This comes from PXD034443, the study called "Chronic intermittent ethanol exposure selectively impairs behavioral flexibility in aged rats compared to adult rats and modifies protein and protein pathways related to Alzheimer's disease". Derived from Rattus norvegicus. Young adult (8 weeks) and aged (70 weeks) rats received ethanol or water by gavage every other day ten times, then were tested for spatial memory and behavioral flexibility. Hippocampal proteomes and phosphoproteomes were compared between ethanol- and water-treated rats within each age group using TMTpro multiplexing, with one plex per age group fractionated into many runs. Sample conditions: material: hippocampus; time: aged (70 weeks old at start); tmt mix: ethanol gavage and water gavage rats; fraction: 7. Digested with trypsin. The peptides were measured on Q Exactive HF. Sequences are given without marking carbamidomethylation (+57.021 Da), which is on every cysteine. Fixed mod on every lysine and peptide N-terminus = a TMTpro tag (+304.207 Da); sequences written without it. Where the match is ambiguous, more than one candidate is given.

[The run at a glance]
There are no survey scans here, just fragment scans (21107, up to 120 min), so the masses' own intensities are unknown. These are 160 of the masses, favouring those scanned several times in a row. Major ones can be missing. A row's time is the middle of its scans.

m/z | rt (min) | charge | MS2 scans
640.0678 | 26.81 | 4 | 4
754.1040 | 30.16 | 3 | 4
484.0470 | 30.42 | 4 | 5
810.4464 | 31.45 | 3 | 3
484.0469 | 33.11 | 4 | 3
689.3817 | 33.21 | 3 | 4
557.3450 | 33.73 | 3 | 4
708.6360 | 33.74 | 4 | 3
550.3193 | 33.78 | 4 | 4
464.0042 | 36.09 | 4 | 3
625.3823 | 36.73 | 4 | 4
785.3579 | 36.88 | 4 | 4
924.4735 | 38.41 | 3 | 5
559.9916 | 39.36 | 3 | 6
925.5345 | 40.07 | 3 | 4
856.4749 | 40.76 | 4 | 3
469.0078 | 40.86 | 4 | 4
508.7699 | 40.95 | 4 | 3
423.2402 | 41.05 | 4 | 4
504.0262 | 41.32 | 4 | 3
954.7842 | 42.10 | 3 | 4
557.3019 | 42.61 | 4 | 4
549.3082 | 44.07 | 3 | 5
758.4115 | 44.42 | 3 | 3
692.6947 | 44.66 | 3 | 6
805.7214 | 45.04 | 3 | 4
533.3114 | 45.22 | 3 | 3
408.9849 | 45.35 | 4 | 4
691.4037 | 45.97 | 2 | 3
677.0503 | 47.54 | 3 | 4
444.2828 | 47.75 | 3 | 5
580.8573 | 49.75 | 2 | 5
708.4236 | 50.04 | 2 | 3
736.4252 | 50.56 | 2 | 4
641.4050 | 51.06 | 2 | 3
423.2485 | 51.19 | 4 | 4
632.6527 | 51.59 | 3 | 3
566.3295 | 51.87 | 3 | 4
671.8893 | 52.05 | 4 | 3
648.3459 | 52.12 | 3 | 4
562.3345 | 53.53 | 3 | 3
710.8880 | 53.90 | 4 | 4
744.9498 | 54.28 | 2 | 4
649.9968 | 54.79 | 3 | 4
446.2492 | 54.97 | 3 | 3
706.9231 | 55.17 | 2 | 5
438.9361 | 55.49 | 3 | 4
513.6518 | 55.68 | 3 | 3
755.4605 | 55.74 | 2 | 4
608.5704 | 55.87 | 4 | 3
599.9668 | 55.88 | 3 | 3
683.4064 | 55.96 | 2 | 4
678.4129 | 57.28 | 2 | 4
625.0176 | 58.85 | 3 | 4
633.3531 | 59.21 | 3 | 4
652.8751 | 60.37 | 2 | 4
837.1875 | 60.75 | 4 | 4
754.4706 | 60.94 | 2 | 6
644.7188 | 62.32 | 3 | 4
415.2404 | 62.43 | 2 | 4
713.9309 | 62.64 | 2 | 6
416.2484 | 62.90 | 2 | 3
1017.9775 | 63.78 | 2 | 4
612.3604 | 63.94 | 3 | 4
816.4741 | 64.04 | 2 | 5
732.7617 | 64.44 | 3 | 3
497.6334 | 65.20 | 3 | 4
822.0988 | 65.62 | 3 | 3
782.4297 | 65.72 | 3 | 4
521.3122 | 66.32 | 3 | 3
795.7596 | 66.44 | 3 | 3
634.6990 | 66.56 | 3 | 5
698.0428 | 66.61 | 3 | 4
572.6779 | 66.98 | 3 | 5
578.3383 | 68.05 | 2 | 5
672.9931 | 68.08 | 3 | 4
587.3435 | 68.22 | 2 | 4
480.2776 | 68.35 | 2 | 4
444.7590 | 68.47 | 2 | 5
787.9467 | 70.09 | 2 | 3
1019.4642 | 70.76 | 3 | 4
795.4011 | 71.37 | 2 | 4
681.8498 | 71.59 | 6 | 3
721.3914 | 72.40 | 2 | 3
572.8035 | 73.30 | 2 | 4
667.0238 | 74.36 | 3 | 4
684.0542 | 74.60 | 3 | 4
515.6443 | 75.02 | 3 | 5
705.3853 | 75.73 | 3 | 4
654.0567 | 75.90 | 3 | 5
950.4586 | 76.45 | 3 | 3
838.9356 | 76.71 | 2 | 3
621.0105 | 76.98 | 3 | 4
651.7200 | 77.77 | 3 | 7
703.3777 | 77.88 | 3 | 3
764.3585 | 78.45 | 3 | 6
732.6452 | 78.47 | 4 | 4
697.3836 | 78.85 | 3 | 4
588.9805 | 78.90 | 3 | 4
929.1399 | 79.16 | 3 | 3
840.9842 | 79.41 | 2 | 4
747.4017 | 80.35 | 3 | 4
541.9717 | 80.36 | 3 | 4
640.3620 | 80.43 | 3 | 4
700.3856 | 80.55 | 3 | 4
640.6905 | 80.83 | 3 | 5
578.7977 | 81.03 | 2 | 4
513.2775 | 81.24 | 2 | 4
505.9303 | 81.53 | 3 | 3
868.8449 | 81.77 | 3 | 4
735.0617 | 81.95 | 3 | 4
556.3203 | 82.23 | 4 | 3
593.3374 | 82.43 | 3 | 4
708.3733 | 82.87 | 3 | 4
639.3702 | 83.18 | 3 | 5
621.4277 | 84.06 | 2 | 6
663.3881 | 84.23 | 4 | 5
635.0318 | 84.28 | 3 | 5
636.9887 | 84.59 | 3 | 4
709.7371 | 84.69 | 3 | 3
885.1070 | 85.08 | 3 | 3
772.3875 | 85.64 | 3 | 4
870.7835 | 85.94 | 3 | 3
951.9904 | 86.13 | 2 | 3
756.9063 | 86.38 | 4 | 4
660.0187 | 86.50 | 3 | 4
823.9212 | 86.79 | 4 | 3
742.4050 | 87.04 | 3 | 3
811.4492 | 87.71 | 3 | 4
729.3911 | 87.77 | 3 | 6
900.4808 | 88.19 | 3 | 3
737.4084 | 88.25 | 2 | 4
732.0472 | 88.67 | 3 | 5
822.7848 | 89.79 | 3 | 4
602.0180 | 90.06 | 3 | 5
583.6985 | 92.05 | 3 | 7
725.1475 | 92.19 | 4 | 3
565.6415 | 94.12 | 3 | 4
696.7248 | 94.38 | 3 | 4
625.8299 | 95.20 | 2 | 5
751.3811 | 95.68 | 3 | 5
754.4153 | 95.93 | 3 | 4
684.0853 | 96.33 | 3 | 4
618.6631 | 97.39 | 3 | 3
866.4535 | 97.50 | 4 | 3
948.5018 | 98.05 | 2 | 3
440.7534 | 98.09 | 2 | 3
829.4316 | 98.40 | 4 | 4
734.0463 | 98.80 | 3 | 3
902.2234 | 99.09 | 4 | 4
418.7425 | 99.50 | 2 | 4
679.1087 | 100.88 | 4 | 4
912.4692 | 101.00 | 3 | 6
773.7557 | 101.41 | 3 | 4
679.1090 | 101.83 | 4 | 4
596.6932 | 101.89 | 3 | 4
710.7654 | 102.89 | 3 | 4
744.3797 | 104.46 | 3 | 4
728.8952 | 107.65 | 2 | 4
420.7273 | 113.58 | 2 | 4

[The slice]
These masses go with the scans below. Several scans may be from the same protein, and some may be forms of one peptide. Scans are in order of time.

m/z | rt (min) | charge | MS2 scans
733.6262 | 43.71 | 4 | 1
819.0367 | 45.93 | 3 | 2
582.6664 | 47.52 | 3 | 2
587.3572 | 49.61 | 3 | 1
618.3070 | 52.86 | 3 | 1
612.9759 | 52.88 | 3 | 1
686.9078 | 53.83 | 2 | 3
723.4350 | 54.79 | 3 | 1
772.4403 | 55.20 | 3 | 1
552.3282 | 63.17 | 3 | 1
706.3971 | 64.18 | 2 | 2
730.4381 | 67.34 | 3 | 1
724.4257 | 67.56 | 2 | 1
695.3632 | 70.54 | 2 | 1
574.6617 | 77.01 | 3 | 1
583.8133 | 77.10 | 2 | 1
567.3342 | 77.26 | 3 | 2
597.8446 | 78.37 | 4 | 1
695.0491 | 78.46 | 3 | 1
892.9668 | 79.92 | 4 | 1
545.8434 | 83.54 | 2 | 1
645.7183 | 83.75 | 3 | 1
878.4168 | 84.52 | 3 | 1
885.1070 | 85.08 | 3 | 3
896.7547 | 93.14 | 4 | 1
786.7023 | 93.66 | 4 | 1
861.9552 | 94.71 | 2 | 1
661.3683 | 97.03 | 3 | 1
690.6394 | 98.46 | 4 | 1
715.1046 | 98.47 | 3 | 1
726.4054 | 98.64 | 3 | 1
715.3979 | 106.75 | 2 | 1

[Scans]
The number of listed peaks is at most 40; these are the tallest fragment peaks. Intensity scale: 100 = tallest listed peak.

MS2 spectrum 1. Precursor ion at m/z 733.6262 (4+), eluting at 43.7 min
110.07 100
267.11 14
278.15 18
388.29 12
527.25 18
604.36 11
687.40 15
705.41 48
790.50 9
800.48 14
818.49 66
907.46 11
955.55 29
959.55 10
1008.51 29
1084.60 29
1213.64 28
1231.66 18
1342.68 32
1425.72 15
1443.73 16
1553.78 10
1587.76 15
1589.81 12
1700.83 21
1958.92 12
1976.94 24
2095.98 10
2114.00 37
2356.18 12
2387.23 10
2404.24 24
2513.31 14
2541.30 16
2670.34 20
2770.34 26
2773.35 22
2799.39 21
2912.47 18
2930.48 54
Putative peptide: ELGTLHEEETQEGSQKHEEL
Posterior probability: 99%
From: UDP-glucose:glycoprotein glucosyltransferase 1 (Uggt1, Q9JLA3)
Fragment ions: imm H = 110.07, internal-HE = 267.11, y4 = 527.25, b3 = 604.36, b4-18 = 687.40, b4 = 705.41, a5 = 790.50, b5-18 = 800.48, b5 = 818.49, b6 = 955.55, y5 = 959.55, b7 = 1084.60, b8 = 1213.64, y8 = 1231.66, b9 = 1342.68, b10-18 = 1425.72, b10 = 1443.73, b11-18 = 1553.78, y11 = 1589.81, b12 = 1700.83, y14-18 = 1958.92, y14 = 1976.94, y15-18 = 2095.98, y15 = 2114.00, b16-18 = 2387.23

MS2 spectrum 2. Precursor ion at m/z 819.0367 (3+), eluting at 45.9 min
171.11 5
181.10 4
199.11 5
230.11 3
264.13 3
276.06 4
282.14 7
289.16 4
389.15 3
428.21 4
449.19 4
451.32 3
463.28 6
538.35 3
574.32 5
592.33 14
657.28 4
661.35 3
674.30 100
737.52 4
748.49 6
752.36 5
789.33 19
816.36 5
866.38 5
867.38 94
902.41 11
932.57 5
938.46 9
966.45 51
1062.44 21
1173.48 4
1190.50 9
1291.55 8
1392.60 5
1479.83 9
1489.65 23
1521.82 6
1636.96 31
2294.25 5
Putative peptide: GTECDVPTTQCIDPQCGGR
Posterior probability: 99%
From: Teneurin transmembrane protein 3 (Tenm3, A0ABK0M886)
Fragment ions: internal-PT-28 = 171.11, internal-PT-18 = 181.10, internal-PT = 199.11, internal-TQ = 230.11, internal-CD = 276.06, y3 = 289.16, internal-PTTQ = 428.21, y4 = 449.19, b2 = 463.28, b3-18 = 574.32, b3 = 592.33, y6-17 = 657.28, y6 = 674.30, b4 = 752.36, y7 = 789.33, b5 = 867.38, y8 = 902.41, a6 = 938.46, b6 = 966.45, y9 = 1062.44, y10-17 = 1173.48, y10 = 1190.50, y11 = 1291.55, y12 = 1392.60, y13 = 1489.65

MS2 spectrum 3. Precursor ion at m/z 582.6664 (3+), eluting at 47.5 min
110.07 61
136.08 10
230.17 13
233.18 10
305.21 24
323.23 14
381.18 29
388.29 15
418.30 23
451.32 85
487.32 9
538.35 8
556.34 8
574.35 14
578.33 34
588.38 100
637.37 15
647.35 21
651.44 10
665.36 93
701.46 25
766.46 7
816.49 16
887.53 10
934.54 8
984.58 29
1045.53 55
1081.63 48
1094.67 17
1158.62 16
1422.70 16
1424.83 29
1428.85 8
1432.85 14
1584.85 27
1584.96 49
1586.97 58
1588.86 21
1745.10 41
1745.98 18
Putative peptide: LCSPPADLHK
Posterior probability: 99%
From: Kelch repeat and BTB (POZ) domain containing 2 (Predicted), isoform CRA_a (Kbtbd2, A6K117)
Fragment ions: imm H = 110.07, whole tag = 305.21, internal-PPAD = 381.18, b1 = 418.30, y1 = 451.32, b2 = 578.33, y2 = 588.38, a3 = 637.37, b3-18 = 647.35, b3 = 665.36, y3 = 701.46, y4 = 816.49, y5 = 887.53, y6 = 984.58, b7 = 1045.53, y7 = 1081.63, b8 = 1158.62, precursor = 1745.98

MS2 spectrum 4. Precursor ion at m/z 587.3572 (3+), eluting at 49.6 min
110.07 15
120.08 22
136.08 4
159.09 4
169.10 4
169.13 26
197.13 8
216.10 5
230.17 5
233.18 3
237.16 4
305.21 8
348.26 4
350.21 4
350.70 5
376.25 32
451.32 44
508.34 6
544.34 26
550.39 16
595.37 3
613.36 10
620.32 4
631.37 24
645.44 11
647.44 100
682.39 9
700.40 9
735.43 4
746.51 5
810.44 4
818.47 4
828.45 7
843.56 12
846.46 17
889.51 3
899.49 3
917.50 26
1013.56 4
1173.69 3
Putative peptide: APASSQAPVPVK
Posterior probability: 99%
From: Phosphatidylinositol 3,4,5-trisphosphate 5-phosphatase 1 (Inpp5d, P97573)
Fragment ions: internal-PA = 169.10, internal-PV-28 = 169.13, internal-PV = 197.13, internal-SQ = 216.10, whole tag = 305.21, a1 = 348.26, b1 = 376.25, y1 = 451.32, b3 = 544.34, y2 = 550.39, b4-18 = 613.36, b4 = 631.37, y3 = 647.44, b5-18 = 700.40, y4 = 746.51, a6 = 818.47, b6-18 = 828.45, y5 = 843.56, b6 = 846.46, a7 = 889.51, b7-18 = 899.49, b7 = 917.50

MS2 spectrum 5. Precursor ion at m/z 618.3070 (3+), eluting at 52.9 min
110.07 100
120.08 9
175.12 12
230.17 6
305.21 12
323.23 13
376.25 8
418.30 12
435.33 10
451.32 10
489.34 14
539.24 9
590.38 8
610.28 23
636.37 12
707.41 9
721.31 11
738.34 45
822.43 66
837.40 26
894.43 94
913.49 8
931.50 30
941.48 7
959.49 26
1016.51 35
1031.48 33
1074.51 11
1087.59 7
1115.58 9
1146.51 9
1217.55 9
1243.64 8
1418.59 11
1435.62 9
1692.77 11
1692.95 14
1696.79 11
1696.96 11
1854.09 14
Putative peptide: LW[+31.9898]ADHGVQACFGR
Posterior probability: 90%
From: Guanine nucleotide-binding protein G(i) subunit alpha-2 (Gnai2, P04897)
Fragment ions: imm H = 110.07, imm F = 120.08, y1 = 175.12, whole tag = 305.21, b1 = 418.30, y4 = 539.24, y5 = 610.28, b2 = 636.37, b3 = 707.41, y6-17 = 721.31, y6 = 738.34, b4 = 822.43, y7 = 837.40, y8 = 894.43, a5 = 931.50, b5-18 = 941.48, b5 = 959.49, b6 = 1016.51, y9 = 1031.48, a7 = 1087.59, b7 = 1115.58, y10 = 1146.51, y11 = 1217.55, b8 = 1243.64, y12-17 = 1418.59, y12 = 1435.62

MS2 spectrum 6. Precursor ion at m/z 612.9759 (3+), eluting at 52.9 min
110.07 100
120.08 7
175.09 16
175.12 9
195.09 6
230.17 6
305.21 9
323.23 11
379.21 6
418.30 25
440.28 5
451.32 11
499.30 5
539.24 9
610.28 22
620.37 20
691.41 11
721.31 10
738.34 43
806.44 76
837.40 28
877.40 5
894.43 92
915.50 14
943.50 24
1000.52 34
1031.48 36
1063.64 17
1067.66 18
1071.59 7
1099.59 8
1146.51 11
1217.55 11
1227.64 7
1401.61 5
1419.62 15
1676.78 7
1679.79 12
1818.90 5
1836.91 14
Against scan 5, this peptide measures about 15.99 Da lighter. Recurring here: that scan's y4, y5, y6, y7, y8, y9, y10 and y11. Shifted by that mass: scan 5's b2 to 620.37, b3 to 691.41, b4 to 806.44, b5 to 943.50, b6 to 1000.52.
Putative peptide: LW[+15.9949]ADHGVQACFGR
Posterior probability: 90%
From: Guanine nucleotide-binding protein G(i) subunit alpha-2 (Gnai2, P04897)
Fragment ions: imm H = 110.07, imm F = 120.08, y1 = 175.12, internal-HG = 195.09, whole tag = 305.21, y3 = 379.21, b1 = 418.30, y4 = 539.24, y5 = 610.28, b2 = 620.37, b3 = 691.41, y6-17 = 721.31, y6 = 738.34, b4 = 806.44, y7 = 837.40, y8-17 = 877.40, y8 = 894.43, a5 = 915.50, b5 = 943.50, b6 = 1000.52, y9 = 1031.48, a7 = 1071.59, b7 = 1099.59, y10 = 1146.51, y11 = 1217.55, b8 = 1227.64, y12-18 = 1401.61, y12 = 1419.62, precursor = 1836.91

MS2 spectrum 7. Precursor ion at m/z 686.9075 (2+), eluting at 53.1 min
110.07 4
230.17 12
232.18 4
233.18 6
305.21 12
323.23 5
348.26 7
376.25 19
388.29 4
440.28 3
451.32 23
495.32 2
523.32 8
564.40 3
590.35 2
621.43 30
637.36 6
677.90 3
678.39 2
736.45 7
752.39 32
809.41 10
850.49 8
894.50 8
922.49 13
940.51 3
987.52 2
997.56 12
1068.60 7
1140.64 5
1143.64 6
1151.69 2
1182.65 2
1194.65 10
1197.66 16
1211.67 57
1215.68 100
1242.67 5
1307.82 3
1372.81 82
Putative peptide: AFNDGLK
Posterior probability: 99%
From: Hemoglobin subunit beta-1 (Hbb, P02091) (or a close relative)
Fragment ions: whole tag = 305.21, a1 = 348.26, b1 = 376.25, y1 = 451.32, a2 = 495.32, b2 = 523.32, y2 = 564.40, y3 = 621.43, b3 = 637.36, precursor-18^2 = 677.90, precursor-17^2 = 678.39, y4 = 736.45, b4 = 752.39, b5 = 809.41, y5 = 850.49, a6 = 894.50, b6 = 922.49, y6 = 997.56, precursor = 1372.81

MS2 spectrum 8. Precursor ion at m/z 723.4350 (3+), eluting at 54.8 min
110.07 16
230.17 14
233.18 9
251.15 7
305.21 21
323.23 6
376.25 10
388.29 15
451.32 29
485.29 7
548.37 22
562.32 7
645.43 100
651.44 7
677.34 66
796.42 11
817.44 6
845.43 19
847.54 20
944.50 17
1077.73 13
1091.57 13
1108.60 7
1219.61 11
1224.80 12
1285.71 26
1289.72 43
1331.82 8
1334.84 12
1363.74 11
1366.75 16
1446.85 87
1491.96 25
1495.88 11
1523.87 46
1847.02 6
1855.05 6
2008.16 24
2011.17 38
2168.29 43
Putative peptide: AGEDPAVFKPPK
Posterior probability: 99%
From: Putative monooxygenase p33MONOX (P33monox, Q5U2R6)
Fragment ions: whole tag = 305.21, b1 = 376.25, y1 = 451.32, y2 = 548.37, b3 = 562.32, y3 = 645.43, b4 = 677.34, a6 = 817.44, b6 = 845.43, internal-PAVFK = 847.54, b7 = 944.50, y4 = 1077.73, b8 = 1091.57, y5 = 1224.80, y8 = 1491.96, a9 = 1495.88, b9 = 1523.87, precursor = 2168.29

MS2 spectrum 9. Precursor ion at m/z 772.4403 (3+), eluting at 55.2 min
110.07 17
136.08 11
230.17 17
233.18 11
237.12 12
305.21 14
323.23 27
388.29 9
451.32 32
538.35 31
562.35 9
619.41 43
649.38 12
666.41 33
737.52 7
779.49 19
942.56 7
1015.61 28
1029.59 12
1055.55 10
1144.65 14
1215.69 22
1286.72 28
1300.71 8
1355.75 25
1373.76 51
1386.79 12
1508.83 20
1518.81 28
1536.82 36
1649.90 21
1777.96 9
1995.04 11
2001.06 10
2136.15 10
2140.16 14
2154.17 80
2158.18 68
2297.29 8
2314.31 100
Putative peptide: KYDEAASYIQSK
Posterior probability: 99%
From: Guanine nucleotide-binding protein G(i) subunit alpha-2 (Gnai2, P04897)
Fragment ions: imm Y = 136.08, whole tag = 305.21, y1 = 451.32, y2 = 538.35, y3-17 = 649.38, y3 = 666.41, b1 = 737.52, y4 = 779.49, y5 = 942.56, b3 = 1015.61, y6 = 1029.59, b4 = 1144.65, b5 = 1215.69, b6 = 1286.72, y9 = 1300.71, b7-18 = 1355.75, b7 = 1373.76, a8 = 1508.83, b8-18 = 1518.81, b8 = 1536.82, b9 = 1649.90, b10 = 1777.96

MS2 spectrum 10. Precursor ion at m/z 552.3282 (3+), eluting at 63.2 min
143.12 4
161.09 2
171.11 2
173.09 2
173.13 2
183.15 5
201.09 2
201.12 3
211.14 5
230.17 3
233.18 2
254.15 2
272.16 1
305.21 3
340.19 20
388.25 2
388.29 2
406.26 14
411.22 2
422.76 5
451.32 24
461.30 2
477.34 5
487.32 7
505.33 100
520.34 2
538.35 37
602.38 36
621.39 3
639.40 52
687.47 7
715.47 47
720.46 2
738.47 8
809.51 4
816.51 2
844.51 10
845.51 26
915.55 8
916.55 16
Putative peptide: AVEATLMSPK
Posterior probability: 40%
Other possibilities: AVEATLMPSK (confidence 15%)
The order of two neighbouring residues is in doubt.
From: Teneurin transmembrane protein 3 (Tenm3, A0ABK0M886), if the peptide is right
Fragment ions (first sequence): whole tag = 305.21, y1 = 451.32
Further peaks fit a co-eluting peptide: TVPIEAVTSK (3+, m/z 551.67): b2 = 505.33, y2 = 538.35, b3 = 602.38, y3 = 639.40, b4 = 715.47, y4 = 738.47, y5 = 809.51, b5 = 844.51, b6 = 915.55

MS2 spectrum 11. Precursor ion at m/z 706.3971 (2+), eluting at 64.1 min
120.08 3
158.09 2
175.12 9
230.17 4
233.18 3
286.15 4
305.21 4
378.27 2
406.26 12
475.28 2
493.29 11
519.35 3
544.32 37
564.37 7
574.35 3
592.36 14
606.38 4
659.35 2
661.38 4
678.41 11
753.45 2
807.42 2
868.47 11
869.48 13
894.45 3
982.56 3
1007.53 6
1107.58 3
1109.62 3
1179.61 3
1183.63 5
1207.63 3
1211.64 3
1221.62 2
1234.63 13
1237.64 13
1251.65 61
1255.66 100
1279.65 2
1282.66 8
Putative peptide: TLSFDLQQR
Posterior probability: 99%
From: N-terminal EF-hand calcium-binding protein 2 (Necab2, F1LQY6)
Fragment ions: imm F = 120.08, y1-17 = 158.09, y1 = 175.12, y2-17 = 286.15, whole tag = 305.21, a1 = 378.27, b1 = 406.26, b2 = 519.35, y4 = 544.32, b3 = 606.38, y5 = 659.35, b4 = 753.45, b5 = 868.47, b7 = 1109.62

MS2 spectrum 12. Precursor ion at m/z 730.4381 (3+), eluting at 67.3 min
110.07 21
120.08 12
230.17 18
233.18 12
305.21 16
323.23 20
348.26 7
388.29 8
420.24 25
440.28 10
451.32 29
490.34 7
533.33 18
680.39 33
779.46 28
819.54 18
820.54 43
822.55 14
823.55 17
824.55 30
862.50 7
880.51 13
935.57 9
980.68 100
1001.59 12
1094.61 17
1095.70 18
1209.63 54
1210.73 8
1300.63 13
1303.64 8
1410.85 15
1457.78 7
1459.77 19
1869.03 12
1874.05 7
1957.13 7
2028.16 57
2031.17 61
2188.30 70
Putative peptide: DLFVTVDDPKK
Posterior probability: 99%
From: Sorting nexin-30 (Snx30, A0A0G2JUF2)
Fragment ions: imm F = 120.08, whole tag = 305.21, b1 = 420.24, y1 = 451.32, b2 = 533.33, b3 = 680.39, b4 = 779.46, b5-18 = 862.50, b5 = 880.51, y3 = 980.68, b7 = 1094.61, y4 = 1095.70, b8 = 1209.63, y5 = 1210.73, y7 = 1410.85

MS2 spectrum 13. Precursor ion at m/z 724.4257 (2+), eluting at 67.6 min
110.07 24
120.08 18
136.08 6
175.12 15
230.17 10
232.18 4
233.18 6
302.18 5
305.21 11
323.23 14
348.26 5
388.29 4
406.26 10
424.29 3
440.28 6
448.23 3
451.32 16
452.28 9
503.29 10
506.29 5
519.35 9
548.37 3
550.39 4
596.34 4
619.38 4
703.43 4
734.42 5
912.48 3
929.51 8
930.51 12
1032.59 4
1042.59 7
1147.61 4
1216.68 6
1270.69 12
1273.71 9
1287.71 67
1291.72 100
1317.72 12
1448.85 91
Putative peptide: TLPSLESLQR
Posterior probability: 90%
From: Phosphatidylinositol 3,4,5-trisphosphate 5-phosphatase 1 (Inpp5d, P97573)
Fragment ions: y1 = 175.12, whole tag = 305.21, b1 = 406.26, y4 = 503.29, b2 = 519.35, b4 = 703.43, y8-17 = 912.48, y8 = 929.51, b7 = 1032.59, y9 = 1042.59

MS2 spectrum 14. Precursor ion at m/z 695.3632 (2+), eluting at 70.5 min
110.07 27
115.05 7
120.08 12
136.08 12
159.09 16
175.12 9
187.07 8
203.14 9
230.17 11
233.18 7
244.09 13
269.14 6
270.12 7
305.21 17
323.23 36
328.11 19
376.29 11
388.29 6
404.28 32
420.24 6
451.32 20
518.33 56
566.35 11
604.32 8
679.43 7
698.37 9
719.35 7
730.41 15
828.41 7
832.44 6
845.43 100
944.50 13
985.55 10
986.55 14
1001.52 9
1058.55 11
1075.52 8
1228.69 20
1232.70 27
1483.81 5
Putative peptide: VNPDDVGGEAL
Posterior probability: 99%
From: Hemoglobin subunit beta-1 (Hbb, P02091) (or a close relative)
Fragment ions: internal-GG = 115.05, internal-GE = 187.07, y2 = 203.14, internal-GGE = 244.09, whole tag = 305.21, internal-PDD = 328.11, a1 = 376.29, b1 = 404.28, b2 = 518.33, b4 = 730.41, b5-17 = 828.41, b5 = 845.43, b6 = 944.50, b7 = 1001.52, b8 = 1058.55

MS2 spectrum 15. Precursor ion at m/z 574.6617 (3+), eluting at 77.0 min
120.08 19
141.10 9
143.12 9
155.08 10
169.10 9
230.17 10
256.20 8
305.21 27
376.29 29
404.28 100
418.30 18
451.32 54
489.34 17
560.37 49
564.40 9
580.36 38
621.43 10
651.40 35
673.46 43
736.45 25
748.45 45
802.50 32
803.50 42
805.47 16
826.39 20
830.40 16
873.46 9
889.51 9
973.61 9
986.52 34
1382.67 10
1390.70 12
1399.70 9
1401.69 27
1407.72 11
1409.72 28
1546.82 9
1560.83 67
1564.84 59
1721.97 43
Putative peptide: VINAFDDGLK with a sodium ion in place of a proton (+21.982 Da) (unlocalised)
Posterior probability: 90%
From: Hemoglobin subunit beta-1 (Hbb, P02091) (or a close relative)
Fragment ions: imm F = 120.08, whole tag = 305.21, a1 = 376.29, b1 = 404.28, y1 = 451.32, y2 = 564.40, y3 = 621.43, y4 = 736.45, y5 = 873.46, b6 = 986.52, precursor = 1721.97

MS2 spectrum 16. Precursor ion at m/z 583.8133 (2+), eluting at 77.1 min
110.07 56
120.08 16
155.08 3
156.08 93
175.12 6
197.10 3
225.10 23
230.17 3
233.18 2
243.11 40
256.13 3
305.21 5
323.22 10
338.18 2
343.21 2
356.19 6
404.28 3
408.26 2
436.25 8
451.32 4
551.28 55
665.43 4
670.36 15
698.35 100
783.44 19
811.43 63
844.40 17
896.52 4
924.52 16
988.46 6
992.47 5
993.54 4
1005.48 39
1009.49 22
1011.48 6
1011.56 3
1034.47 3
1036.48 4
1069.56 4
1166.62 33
Putative peptide: MDFILSH
Posterior probability: 99%
From: UDP-glucose:glycoprotein glucosyltransferase 1 (Uggt1, Q9JLA3)
Fragment ions: imm H = 110.07, imm F = 120.08, y1 = 156.08, y2-18 = 225.10, y2 = 243.11, whole tag = 305.21, y3-18 = 338.18, y3 = 356.19, a1 = 408.26, b1 = 436.25, b2 = 551.28, a3 = 670.36, b3 = 698.35, a4 = 783.44, b4 = 811.43, a5 = 896.52, b5 = 924.52, b6-18 = 993.54, b6 = 1011.56, precursor = 1166.62

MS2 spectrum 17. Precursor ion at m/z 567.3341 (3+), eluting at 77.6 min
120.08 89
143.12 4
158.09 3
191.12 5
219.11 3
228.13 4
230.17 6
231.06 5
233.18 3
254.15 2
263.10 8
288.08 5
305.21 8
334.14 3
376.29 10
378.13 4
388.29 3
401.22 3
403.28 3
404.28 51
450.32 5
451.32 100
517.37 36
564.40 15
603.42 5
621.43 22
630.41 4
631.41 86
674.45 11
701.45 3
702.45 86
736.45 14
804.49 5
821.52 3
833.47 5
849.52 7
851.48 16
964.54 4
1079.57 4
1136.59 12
Compared with scan 15, the neutral mass is about 21.98 Da lighter. The peaks in common include scan 15's b1, y1, y2, y3 and y4. Moved by the same mass: scan 15's b6 to 964.54, y5 to 851.48.
Putative peptide: VINAFDDGLK
Posterior probability: 99%
From: Hemoglobin subunit beta-1 (Hbb, P02091) (or a close relative)
Fragment ions: imm F = 120.08, internal-AF-28 = 191.12, internal-AF = 219.11, internal-IN = 228.13, internal-DD = 231.06, internal-FD = 263.10, internal-DDG = 288.08, whole tag = 305.21, internal-AFD = 334.14, a1 = 376.29, internal-FDD = 378.13, b1 = 404.28, y1 = 451.32, b2 = 517.37, y2 = 564.40, a3 = 603.42, y3 = 621.43, b3 = 631.41, a4 = 674.45, b4 = 702.45, y4 = 736.45, a5 = 821.52, y5-18 = 833.47, b5 = 849.52, y5 = 851.48, b6 = 964.54, b7 = 1079.57, b8 = 1136.59

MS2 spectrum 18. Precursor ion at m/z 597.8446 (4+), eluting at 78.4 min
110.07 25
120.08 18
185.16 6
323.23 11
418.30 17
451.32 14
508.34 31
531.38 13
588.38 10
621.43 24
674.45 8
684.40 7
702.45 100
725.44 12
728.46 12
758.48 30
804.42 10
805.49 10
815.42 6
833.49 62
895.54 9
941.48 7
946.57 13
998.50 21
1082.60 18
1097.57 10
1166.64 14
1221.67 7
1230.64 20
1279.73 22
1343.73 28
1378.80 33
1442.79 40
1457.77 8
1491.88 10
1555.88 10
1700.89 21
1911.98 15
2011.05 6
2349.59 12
Putative peptide: LLGNMIVIMM[+15.9949]GHHLGK
Posterior probability: 55%
Other possibilities: LLGNMIVIM[+15.9949]MGHHLGK (confidence 40%)
These differ only in where the modification sits.
From: a variant or close relative of Hemoglobin subunit beta-1 (Hbb, P02091)
Fragment ions (first sequence): imm H = 110.07, b1 = 418.30, y1 = 451.32, y2 = 508.34, b2 = 531.38, y3 = 621.43, a4 = 674.45, b4 = 702.45, y4 = 758.48, a5 = 805.49, b5 = 833.49, y5 = 895.54, b6 = 946.57, y8-64 = 1166.64, y8 = 1230.64, y9-64 = 1279.73, y9 = 1343.73, y10-64 = 1378.80, y10 = 1442.79, y11-64 = 1491.88, y11 = 1555.88

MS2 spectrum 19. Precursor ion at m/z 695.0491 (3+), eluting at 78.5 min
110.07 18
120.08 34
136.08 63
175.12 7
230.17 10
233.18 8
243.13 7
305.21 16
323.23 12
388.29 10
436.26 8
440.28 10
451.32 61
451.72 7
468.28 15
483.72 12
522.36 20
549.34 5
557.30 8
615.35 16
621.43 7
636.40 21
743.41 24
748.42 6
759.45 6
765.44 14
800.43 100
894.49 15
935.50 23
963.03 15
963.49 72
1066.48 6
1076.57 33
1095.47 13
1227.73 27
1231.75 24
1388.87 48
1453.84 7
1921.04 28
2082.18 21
Putative peptide: YFQGYLLEENAK
Posterior probability: 99%
From: Basement membrane-specific heparan sulfate proteoglycan core protein (Lama1, D4A409)
Fragment ions: imm F = 120.08, imm Y = 136.08, internal-LE = 243.13, whole tag = 305.21, a1 = 440.28, y1 = 451.32, b1 = 468.28, y2 = 522.36, b2 = 615.35, y3 = 636.40, b3 = 743.41, y4-17 = 748.42, y4 = 765.44, b4 = 800.43, y5 = 894.49, a5 = 935.50, b5 = 963.49, b6 = 1076.57

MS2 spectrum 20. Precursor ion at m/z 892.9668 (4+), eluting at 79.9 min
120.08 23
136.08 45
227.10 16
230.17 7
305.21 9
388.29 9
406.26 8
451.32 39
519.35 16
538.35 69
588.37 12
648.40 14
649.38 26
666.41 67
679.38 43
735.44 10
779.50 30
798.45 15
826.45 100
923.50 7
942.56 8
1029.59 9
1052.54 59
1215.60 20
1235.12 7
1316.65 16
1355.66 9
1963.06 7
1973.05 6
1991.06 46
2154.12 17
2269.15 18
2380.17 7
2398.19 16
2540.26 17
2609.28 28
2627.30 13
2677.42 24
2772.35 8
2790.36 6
Relative to scan 9, the neutral mass is about 1253.54 Da heavier. The peaks in common include that scan's y1, y2, y3, y4, y5 and y6. Shifted by that mass: scan 9's b1 to 1991.06 (b12 here), b3 to 2269.15 (b14 here), b4 to 2398.19 (b15 here), b6 to 2540.26 (b17 here), b7 to 2627.30 (b18 here).
Putative peptide: TICFPEYTGANKYDEAASYIQSK
Posterior probability: 99%
From: Guanine nucleotide-binding protein G(i) subunit alpha-2 (Gnai2, P04897)
Fragment ions: imm F = 120.08, imm Y = 136.08, internal-PE = 227.10, whole tag = 305.21, b1 = 406.26, y1 = 451.32, b2 = 519.35, y2 = 538.35, y3-18 = 648.40, y3-17 = 649.38, y3 = 666.41, b3 = 679.38, y4 = 779.50, a4 = 798.45, b4 = 826.45, b5 = 923.50, y5 = 942.56, y6 = 1029.59, b6 = 1052.54, b7 = 1215.60, b16^2 = 1235.12, b8 = 1316.65, b9-18 = 1355.66, a12 = 1963.06, b12-18 = 1973.05, b12 = 1991.06, b13 = 2154.12, b14 = 2269.15, b15-18 = 2380.17, b15 = 2398.19, b17 = 2540.26, b18-18 = 2609.28, b18 = 2627.30, b19-18 = 2772.35, b19 = 2790.36

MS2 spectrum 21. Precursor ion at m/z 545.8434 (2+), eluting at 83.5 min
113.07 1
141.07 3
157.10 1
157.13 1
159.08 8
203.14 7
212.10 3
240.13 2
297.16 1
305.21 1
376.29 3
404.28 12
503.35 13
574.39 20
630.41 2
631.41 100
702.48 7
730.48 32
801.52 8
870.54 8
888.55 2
Putative peptide: VVAGVASAL
Posterior probability: 99%
From: Hemoglobin subunit beta-1 (Hbb, P02091) (or a close relative)
Fragment ions: internal-AS-18 = 141.07, internal-GV = 157.10, internal-AS = 159.08, y2 = 203.14, whole tag = 305.21, a1 = 376.29, b1 = 404.28, b2 = 503.35, b3 = 574.39, b4 = 631.41, a5 = 702.48, b5 = 730.48, b6 = 801.52, b7-18 = 870.54, b7 = 888.55

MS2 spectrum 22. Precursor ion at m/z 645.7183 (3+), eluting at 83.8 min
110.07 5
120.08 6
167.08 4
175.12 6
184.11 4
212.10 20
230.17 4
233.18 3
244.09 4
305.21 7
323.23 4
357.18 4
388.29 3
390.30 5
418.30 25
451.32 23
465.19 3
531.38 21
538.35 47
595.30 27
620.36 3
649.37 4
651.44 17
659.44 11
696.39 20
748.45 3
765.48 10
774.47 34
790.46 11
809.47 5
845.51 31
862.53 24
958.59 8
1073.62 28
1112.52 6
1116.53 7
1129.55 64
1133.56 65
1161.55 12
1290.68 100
Putative peptide: ILQDALDPNLSK
Posterior probability: 99%
From: Pentatricopeptide repeat-containing protein 2, mitochondrial (Ptcd2, A0A8I5ZPV5)
Fragment ions: internal-PN-28 = 184.11, internal-PN = 212.10, internal-QD = 244.09, whole tag = 305.21, internal-LQD = 357.18, a1 = 390.30, b1 = 418.30, y1 = 451.32, b2 = 531.38, y2 = 538.35, y3 = 651.44, b3 = 659.44, y4-17 = 748.45, y4 = 765.48, b4 = 774.47, b5 = 845.51, y5 = 862.53, b6 = 958.59, b7 = 1073.62

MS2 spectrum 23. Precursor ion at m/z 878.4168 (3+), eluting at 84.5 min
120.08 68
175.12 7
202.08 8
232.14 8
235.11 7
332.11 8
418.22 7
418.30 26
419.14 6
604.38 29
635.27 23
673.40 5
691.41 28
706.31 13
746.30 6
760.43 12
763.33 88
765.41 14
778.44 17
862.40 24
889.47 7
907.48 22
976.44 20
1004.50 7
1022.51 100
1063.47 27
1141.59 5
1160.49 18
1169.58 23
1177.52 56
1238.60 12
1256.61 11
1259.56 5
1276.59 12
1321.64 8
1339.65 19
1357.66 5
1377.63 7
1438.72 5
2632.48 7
Putative peptide: LWSSEDFSTVNSNVGAGCWGR
Posterior probability: 99%
From: Galactocerebrosidase (Galc, G3V6H1)
Fragment ions: imm F = 120.08, y1 = 175.12, internal-NS = 202.08, y2 = 232.14, internal-FS = 235.11, internal-SED = 332.11, y3 = 418.22, b1 = 418.30, internal-SSED = 419.14, b2 = 604.38, y5 = 635.27, b3-18 = 673.40, b3 = 691.41, y6 = 706.31, y7-17 = 746.30, b4-18 = 760.43, y7 = 763.33, b4 = 778.44, y8 = 862.40, b5-18 = 889.47, b5 = 907.48, y9 = 976.44, b6-18 = 1004.50, b6 = 1022.51, y10 = 1063.47, a7 = 1141.59, y11-17 = 1160.49, b7 = 1169.58, y11 = 1177.52, b8-18 = 1238.60, b8 = 1256.61, y12-17 = 1259.56, y12 = 1276.59, b9-18 = 1339.65, b9 = 1357.66, y13 = 1377.63, b10-18 = 1438.72

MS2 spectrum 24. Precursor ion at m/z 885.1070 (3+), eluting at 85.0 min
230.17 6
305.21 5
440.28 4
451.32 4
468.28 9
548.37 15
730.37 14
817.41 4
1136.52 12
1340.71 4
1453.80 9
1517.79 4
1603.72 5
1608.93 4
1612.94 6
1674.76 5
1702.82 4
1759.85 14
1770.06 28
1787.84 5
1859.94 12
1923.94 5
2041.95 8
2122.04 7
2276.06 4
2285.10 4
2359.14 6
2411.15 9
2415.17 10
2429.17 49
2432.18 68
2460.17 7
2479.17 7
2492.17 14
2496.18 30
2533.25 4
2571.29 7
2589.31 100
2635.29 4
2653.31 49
Putative peptide: not identified

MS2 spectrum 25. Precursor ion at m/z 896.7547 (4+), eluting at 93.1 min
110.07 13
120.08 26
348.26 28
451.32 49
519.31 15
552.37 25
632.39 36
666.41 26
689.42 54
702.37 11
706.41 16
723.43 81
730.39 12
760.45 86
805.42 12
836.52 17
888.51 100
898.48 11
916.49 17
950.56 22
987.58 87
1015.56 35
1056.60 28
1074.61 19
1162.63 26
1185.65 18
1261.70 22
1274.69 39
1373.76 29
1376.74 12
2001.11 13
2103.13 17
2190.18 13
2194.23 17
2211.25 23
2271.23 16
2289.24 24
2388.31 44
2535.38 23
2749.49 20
Putative peptide: DVLGAQVSEAVPLPEHGVSVVFVNLGNTK
Posterior probability: 99%
From: Methylmalonyl CoA epimerase (Mcee, A0A8I6AMQ5)
Fragment ions: imm H = 110.07, imm F = 120.08, y1 = 451.32, b2 = 519.31, y2 = 552.37, b3 = 632.39, y3 = 666.41, b4 = 689.42, y4-17 = 706.41, y4 = 723.43, b5 = 760.45, y5 = 836.52, b6 = 888.51, y6 = 950.56, b7 = 987.58, b8-18 = 1056.60, b8 = 1074.61, b9-18 = 1185.65, b10 = 1274.69, b11 = 1373.76, y16 = 2001.11, b18 = 2103.13, b19 = 2190.18, y18-17 = 2194.23, y18 = 2211.25, b20-18 = 2271.23, b20 = 2289.24, b21 = 2388.31, b22 = 2535.38

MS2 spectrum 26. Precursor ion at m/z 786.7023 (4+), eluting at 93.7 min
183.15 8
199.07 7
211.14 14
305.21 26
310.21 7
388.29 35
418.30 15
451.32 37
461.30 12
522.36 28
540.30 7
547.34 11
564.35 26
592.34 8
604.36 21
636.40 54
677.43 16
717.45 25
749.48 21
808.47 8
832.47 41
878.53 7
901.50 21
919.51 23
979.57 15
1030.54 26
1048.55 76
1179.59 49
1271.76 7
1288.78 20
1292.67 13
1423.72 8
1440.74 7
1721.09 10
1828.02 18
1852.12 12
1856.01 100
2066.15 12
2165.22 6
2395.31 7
Putative peptide: IEGLDSEMIMKPLVTEINAK
Posterior probability: 99%
From: Vacuolar protein sorting 13 homolog A (Vps13a, A0A8I6A4A2)
Fragment ions: internal-PL-28 = 183.15, internal-PL = 211.14, whole tag = 305.21, internal-PLV = 310.21, b1 = 418.30, y1 = 451.32, y2 = 522.36, internal-PLVTE = 540.30, b2 = 547.34, internal-MK = 564.35, b3 = 604.36, y3 = 636.40, internal-IMK = 677.43, b4 = 717.45, y4 = 749.48, internal-MIMK = 808.47, b5 = 832.47, y5 = 878.53, b6-18 = 901.50, b6 = 919.51, y6 = 979.57, b7-18 = 1030.54, b7 = 1048.55, b8 = 1179.59, y9-17 = 1271.76, y9 = 1288.78, b9 = 1292.67, b10 = 1423.72, y10 = 1721.09, a11 = 1828.02, y11 = 1852.12, b11 = 1856.01, b13 = 2066.15, b14 = 2165.22, b16 = 2395.31

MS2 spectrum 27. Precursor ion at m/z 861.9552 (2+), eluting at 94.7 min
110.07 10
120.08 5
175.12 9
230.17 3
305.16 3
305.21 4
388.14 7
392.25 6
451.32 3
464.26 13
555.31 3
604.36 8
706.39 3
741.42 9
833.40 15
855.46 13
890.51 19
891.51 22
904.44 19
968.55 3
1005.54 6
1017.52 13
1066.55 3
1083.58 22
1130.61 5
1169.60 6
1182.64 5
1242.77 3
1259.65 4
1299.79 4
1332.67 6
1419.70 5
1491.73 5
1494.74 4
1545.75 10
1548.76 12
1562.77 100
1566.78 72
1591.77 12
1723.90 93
Putative peptide: SYYDAILEAAFR
Posterior probability: 99%
From: UDP-glucose:glycoprotein glucosyltransferase 1 (Uggt1, Q9JLA3)
Fragment ions: imm F = 120.08, y1 = 175.12, y2-17 = 305.16, whole tag = 305.21, b1 = 392.25, y4 = 464.26, b2 = 555.31, y6 = 706.39, b4 = 833.40, y8 = 890.51, y8 13C = 891.51, b5 = 904.44, y9 = 1005.54, b6 = 1017.52, b7 = 1130.61, b8 = 1259.65

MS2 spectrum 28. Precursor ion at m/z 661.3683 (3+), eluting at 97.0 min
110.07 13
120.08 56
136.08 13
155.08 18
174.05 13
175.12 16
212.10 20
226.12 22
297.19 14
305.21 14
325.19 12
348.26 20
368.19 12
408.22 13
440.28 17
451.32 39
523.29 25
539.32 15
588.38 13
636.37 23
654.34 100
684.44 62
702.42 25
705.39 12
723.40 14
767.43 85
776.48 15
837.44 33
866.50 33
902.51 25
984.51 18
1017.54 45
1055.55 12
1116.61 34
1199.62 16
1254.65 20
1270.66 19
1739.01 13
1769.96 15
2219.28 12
Putative peptide: AYDLVVDW[+31.9898]PVTLVR
Posterior probability: 90%
From: NADH dehydrogenase [ubiquinone] 1 beta subcomplex subunit 10 (Ndufb10, A6HCX0)
Fragment ions: imm Y = 136.08, y1 = 175.12, whole tag = 305.21, a1 = 348.26, b2 = 539.32, b3 = 654.34, y6 = 684.44, b4 = 767.43, b5 = 866.50, y7 = 902.51, y8 = 1017.54, y9 = 1116.61

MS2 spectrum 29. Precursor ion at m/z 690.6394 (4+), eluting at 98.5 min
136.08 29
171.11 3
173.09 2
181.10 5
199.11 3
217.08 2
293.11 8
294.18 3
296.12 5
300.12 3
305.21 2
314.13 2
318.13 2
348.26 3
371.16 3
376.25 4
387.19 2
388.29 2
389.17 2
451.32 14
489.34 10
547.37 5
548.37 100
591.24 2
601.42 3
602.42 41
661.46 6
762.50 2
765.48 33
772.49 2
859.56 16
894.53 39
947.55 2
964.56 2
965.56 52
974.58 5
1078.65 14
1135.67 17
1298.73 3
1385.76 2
Putative peptide: ALLYEAIGYSETAVDPTLPK
Posterior probability: 99%
From: Vacuolar protein sorting 13 homolog A (Vps13a, A0A8I6A4A2)
Fragment ions: imm Y = 136.08, internal-IG = 171.11, internal-TA = 173.09, internal-PT-18 = 181.10, internal-PT = 199.11, internal-SE = 217.08, internal-YE = 293.11, internal-DPT-18 = 296.12, internal-SET-18 = 300.12, whole tag = 305.21, internal-DPT = 314.13, internal-SET = 318.13, a1 = 348.26, b1 = 376.25, internal-TAVD = 387.19, internal-SETA = 389.17, y1 = 451.32, b2 = 489.34, y2 = 548.37, b3 = 602.42, y3 = 661.46, y4 = 762.50, b4 = 765.48, y5 = 859.56, b5 = 894.53, b6-18 = 947.55, b6 = 965.56, y6 = 974.58, b7 = 1078.65, b8 = 1135.67, b9 = 1298.73, b10 = 1385.76

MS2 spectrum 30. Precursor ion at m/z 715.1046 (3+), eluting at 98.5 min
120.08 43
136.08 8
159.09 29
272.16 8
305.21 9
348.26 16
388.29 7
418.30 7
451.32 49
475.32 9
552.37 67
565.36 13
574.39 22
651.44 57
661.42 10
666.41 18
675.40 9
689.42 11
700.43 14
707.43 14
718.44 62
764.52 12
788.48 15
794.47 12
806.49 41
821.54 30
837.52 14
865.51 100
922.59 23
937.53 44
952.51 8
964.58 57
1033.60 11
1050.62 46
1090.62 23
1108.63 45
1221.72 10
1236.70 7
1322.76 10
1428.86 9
Putative peptide: GLVSGFVSGITGIVTK
Posterior probability: 99%
From: Vacuolar protein sorting 13 homolog A (Vps13a, A0A8I6A4A2)
Fragment ions: imm F = 120.08, internal-GIT = 272.16, whole tag = 305.21, y1 = 451.32, b2 = 475.32, y2 = 552.37, b3 = 574.39, y3 = 651.44, b4 = 661.42, b5-18 = 700.43, b5 = 718.44, y4 = 764.52, y5 = 821.54, a6 = 837.52, b6 = 865.51, y6 = 922.59, b7 = 964.58, b8-18 = 1033.60, b9-18 = 1090.62, b9 = 1108.63, b10 = 1221.72, b11 = 1322.76

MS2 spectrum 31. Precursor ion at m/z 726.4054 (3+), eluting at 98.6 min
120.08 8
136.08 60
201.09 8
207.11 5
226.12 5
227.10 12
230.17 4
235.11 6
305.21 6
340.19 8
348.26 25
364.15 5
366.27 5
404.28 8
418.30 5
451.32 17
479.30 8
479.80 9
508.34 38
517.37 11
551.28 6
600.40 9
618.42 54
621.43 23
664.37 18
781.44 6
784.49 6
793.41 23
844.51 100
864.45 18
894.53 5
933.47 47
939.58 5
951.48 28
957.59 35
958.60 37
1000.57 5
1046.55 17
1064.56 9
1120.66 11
Putative peptide: DMLEASILDTYLGK
Posterior probability: 99%
From: T-complex protein 1 subunit theta (Cct8, D4ACB8)
Fragment ions: imm Y = 136.08, internal-EA = 201.09, whole tag = 305.21, y1 = 451.32, y2 = 508.34, b2 = 551.28, y3 = 621.43, b3 = 664.37, y4 = 784.49, b4 = 793.41, b5 = 864.45, b6-18 = 933.47, b6 = 951.48, y6 = 1000.57, b7-18 = 1046.55, b7 = 1064.56

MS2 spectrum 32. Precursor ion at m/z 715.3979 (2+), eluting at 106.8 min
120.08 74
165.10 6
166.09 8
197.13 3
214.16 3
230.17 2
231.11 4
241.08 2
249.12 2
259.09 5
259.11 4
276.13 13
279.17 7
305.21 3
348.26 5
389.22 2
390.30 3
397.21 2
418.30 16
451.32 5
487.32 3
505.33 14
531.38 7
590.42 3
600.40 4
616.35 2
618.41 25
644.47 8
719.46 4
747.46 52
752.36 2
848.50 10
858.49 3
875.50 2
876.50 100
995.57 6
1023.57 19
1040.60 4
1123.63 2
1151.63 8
Putative peptide: LSLEEFQLF
Posterior probability: 99%
From: N-terminal EF-hand calcium-binding protein 2 (Necab2, F1LQY6)
Fragment ions: imm F = 120.08, y1 = 166.09, internal-EE-18 = 241.08, internal-EE = 259.09, internal-FQ = 276.13, y2 = 279.17, whole tag = 305.21, y3-18 = 389.22, a1 = 390.30, b1 = 418.30, b2-18 = 487.32, b2 = 505.33, a3 = 590.42, b3-18 = 600.40, b3 = 618.41, a4 = 719.46, b4 = 747.46, a5 = 848.50, b5-18 = 858.49, b5 = 876.50, a6 = 995.57, b6 = 1023.57, a7 = 1123.63, b7 = 1151.63

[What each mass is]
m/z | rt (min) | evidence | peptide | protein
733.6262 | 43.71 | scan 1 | ELGTLHEEETQEGSQKHEEL | Uggt1
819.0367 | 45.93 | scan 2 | GTECDVPTTQCIDPQCGGR | Tenm3
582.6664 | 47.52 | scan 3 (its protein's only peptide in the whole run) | LCSPPADLHK | Kbtbd2 (rests on one peptide)
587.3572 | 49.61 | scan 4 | APASSQAPVPVK | Inpp5d
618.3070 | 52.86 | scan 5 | LW[+31.9898]ADHGVQACFGR | Gnai2
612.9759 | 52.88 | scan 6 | LW[+15.9949]ADHGVQACFGR | Gnai2
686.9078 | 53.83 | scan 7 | AFNDGLK | Hbb (or a close relative)
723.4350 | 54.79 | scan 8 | AGEDPAVFKPPK | P33monox
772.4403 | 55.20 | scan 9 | KYDEAASYIQSK | Gnai2
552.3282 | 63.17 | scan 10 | AVEATLMSPK (only a guess) | Tenm3, if the peptide is right
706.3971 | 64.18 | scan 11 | TLSFDLQQR | Necab2
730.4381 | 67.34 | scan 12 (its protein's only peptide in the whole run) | DLFVTVDDPKK | Snx30 (rests on one peptide)
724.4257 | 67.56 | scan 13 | TLPSLESLQR | Inpp5d
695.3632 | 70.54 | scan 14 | VNPDDVGGEAL | Hbb (or a close relative)
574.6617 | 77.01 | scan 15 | VINAFDDGLK with a sodium ion in place of a proton (+21.982 Da) (unlocalised) | Hbb (or a close relative)
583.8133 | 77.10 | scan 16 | MDFILSH | Uggt1
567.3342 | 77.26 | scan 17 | VINAFDDGLK | Hbb (or a close relative)
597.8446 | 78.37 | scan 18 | LLGNMIVIMM[+15.9949]GHHLGK (site uncertain) | a variant or close relative of Hbb
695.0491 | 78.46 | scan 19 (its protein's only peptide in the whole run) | YFQGYLLEENAK | Lama1 (rests on one peptide)
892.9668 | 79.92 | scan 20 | TICFPEYTGANKYDEAASYIQSK | Gnai2
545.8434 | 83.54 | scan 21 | VVAGVASAL | Hbb (or a close relative)
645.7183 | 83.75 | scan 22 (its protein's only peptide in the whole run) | ILQDALDPNLSK | Ptcd2 (rests on one peptide)
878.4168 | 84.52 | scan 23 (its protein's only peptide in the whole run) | LWSSEDFSTVNSNVGAGCWGR | Galc (rests on one peptide)
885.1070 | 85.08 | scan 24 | no label | -
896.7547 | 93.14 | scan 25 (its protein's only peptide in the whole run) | DVLGAQVSEAVPLPEHGVSVVFVNLGNTK | Mcee (rests on one peptide)
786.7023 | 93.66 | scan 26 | IEGLDSEMIMKPLVTEINAK | Vps13a
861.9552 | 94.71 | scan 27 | SYYDAILEAAFR | Uggt1
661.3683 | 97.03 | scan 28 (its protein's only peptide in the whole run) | AYDLVVDW[+31.9898]PVTLVR | Ndufb10 (rests on one peptide)
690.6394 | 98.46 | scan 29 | ALLYEAIGYSETAVDPTLPK | Vps13a
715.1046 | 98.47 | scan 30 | GLVSGFVSGITGIVTK | Vps13a
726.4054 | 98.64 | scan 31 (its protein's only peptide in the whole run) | DMLEASILDTYLGK | Cct8 (rests on one peptide)
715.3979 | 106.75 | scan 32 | LSLEEFQLF | Necab2

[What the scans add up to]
- Scans 1, 16 and 27: 3 peptides of UDP-glucose:glycoprotein glucosyltransferase 1 (Uggt1, Q9JLA3). These scans cover residues 97-108, 870-876 and 1532-1551 of its 1551 residues.
- Scans 4 and 13: 2 peptides of Phosphatidylinositol 3,4,5-trisphosphate 5-phosphatase 1 (Inpp5d, P97573). These scans cover residues 229-238 and 1112-1123 of its 1190 residues.
- Scans 5, 6, 9 and 20: 3 peptides of Guanine nucleotide-binding protein G(i) subunit alpha-2 (Gnai2, P04897). These scans cover residues 131-143 and 285-307 of its 355 residues.
- Scans 7, 14, 15, 17, 18 and 21: 5 peptides of Hemoglobin subunit beta-1 (Hbb, P02091) or of its close relatives.
- Scans 11 and 32: 2 peptides of N-terminal EF-hand calcium-binding protein 2 (Necab2, F1LQY6). These scans cover residues 83-91 and 269-277 of its 389 residues.
- Scans 26, 29 and 30: 3 peptides of Vacuolar protein sorting 13 homolog A (Vps13a, A0A8I6A4A2). These scans cover residues 463-482, 1073-1092 and 2959-2974 of its 3167 residues.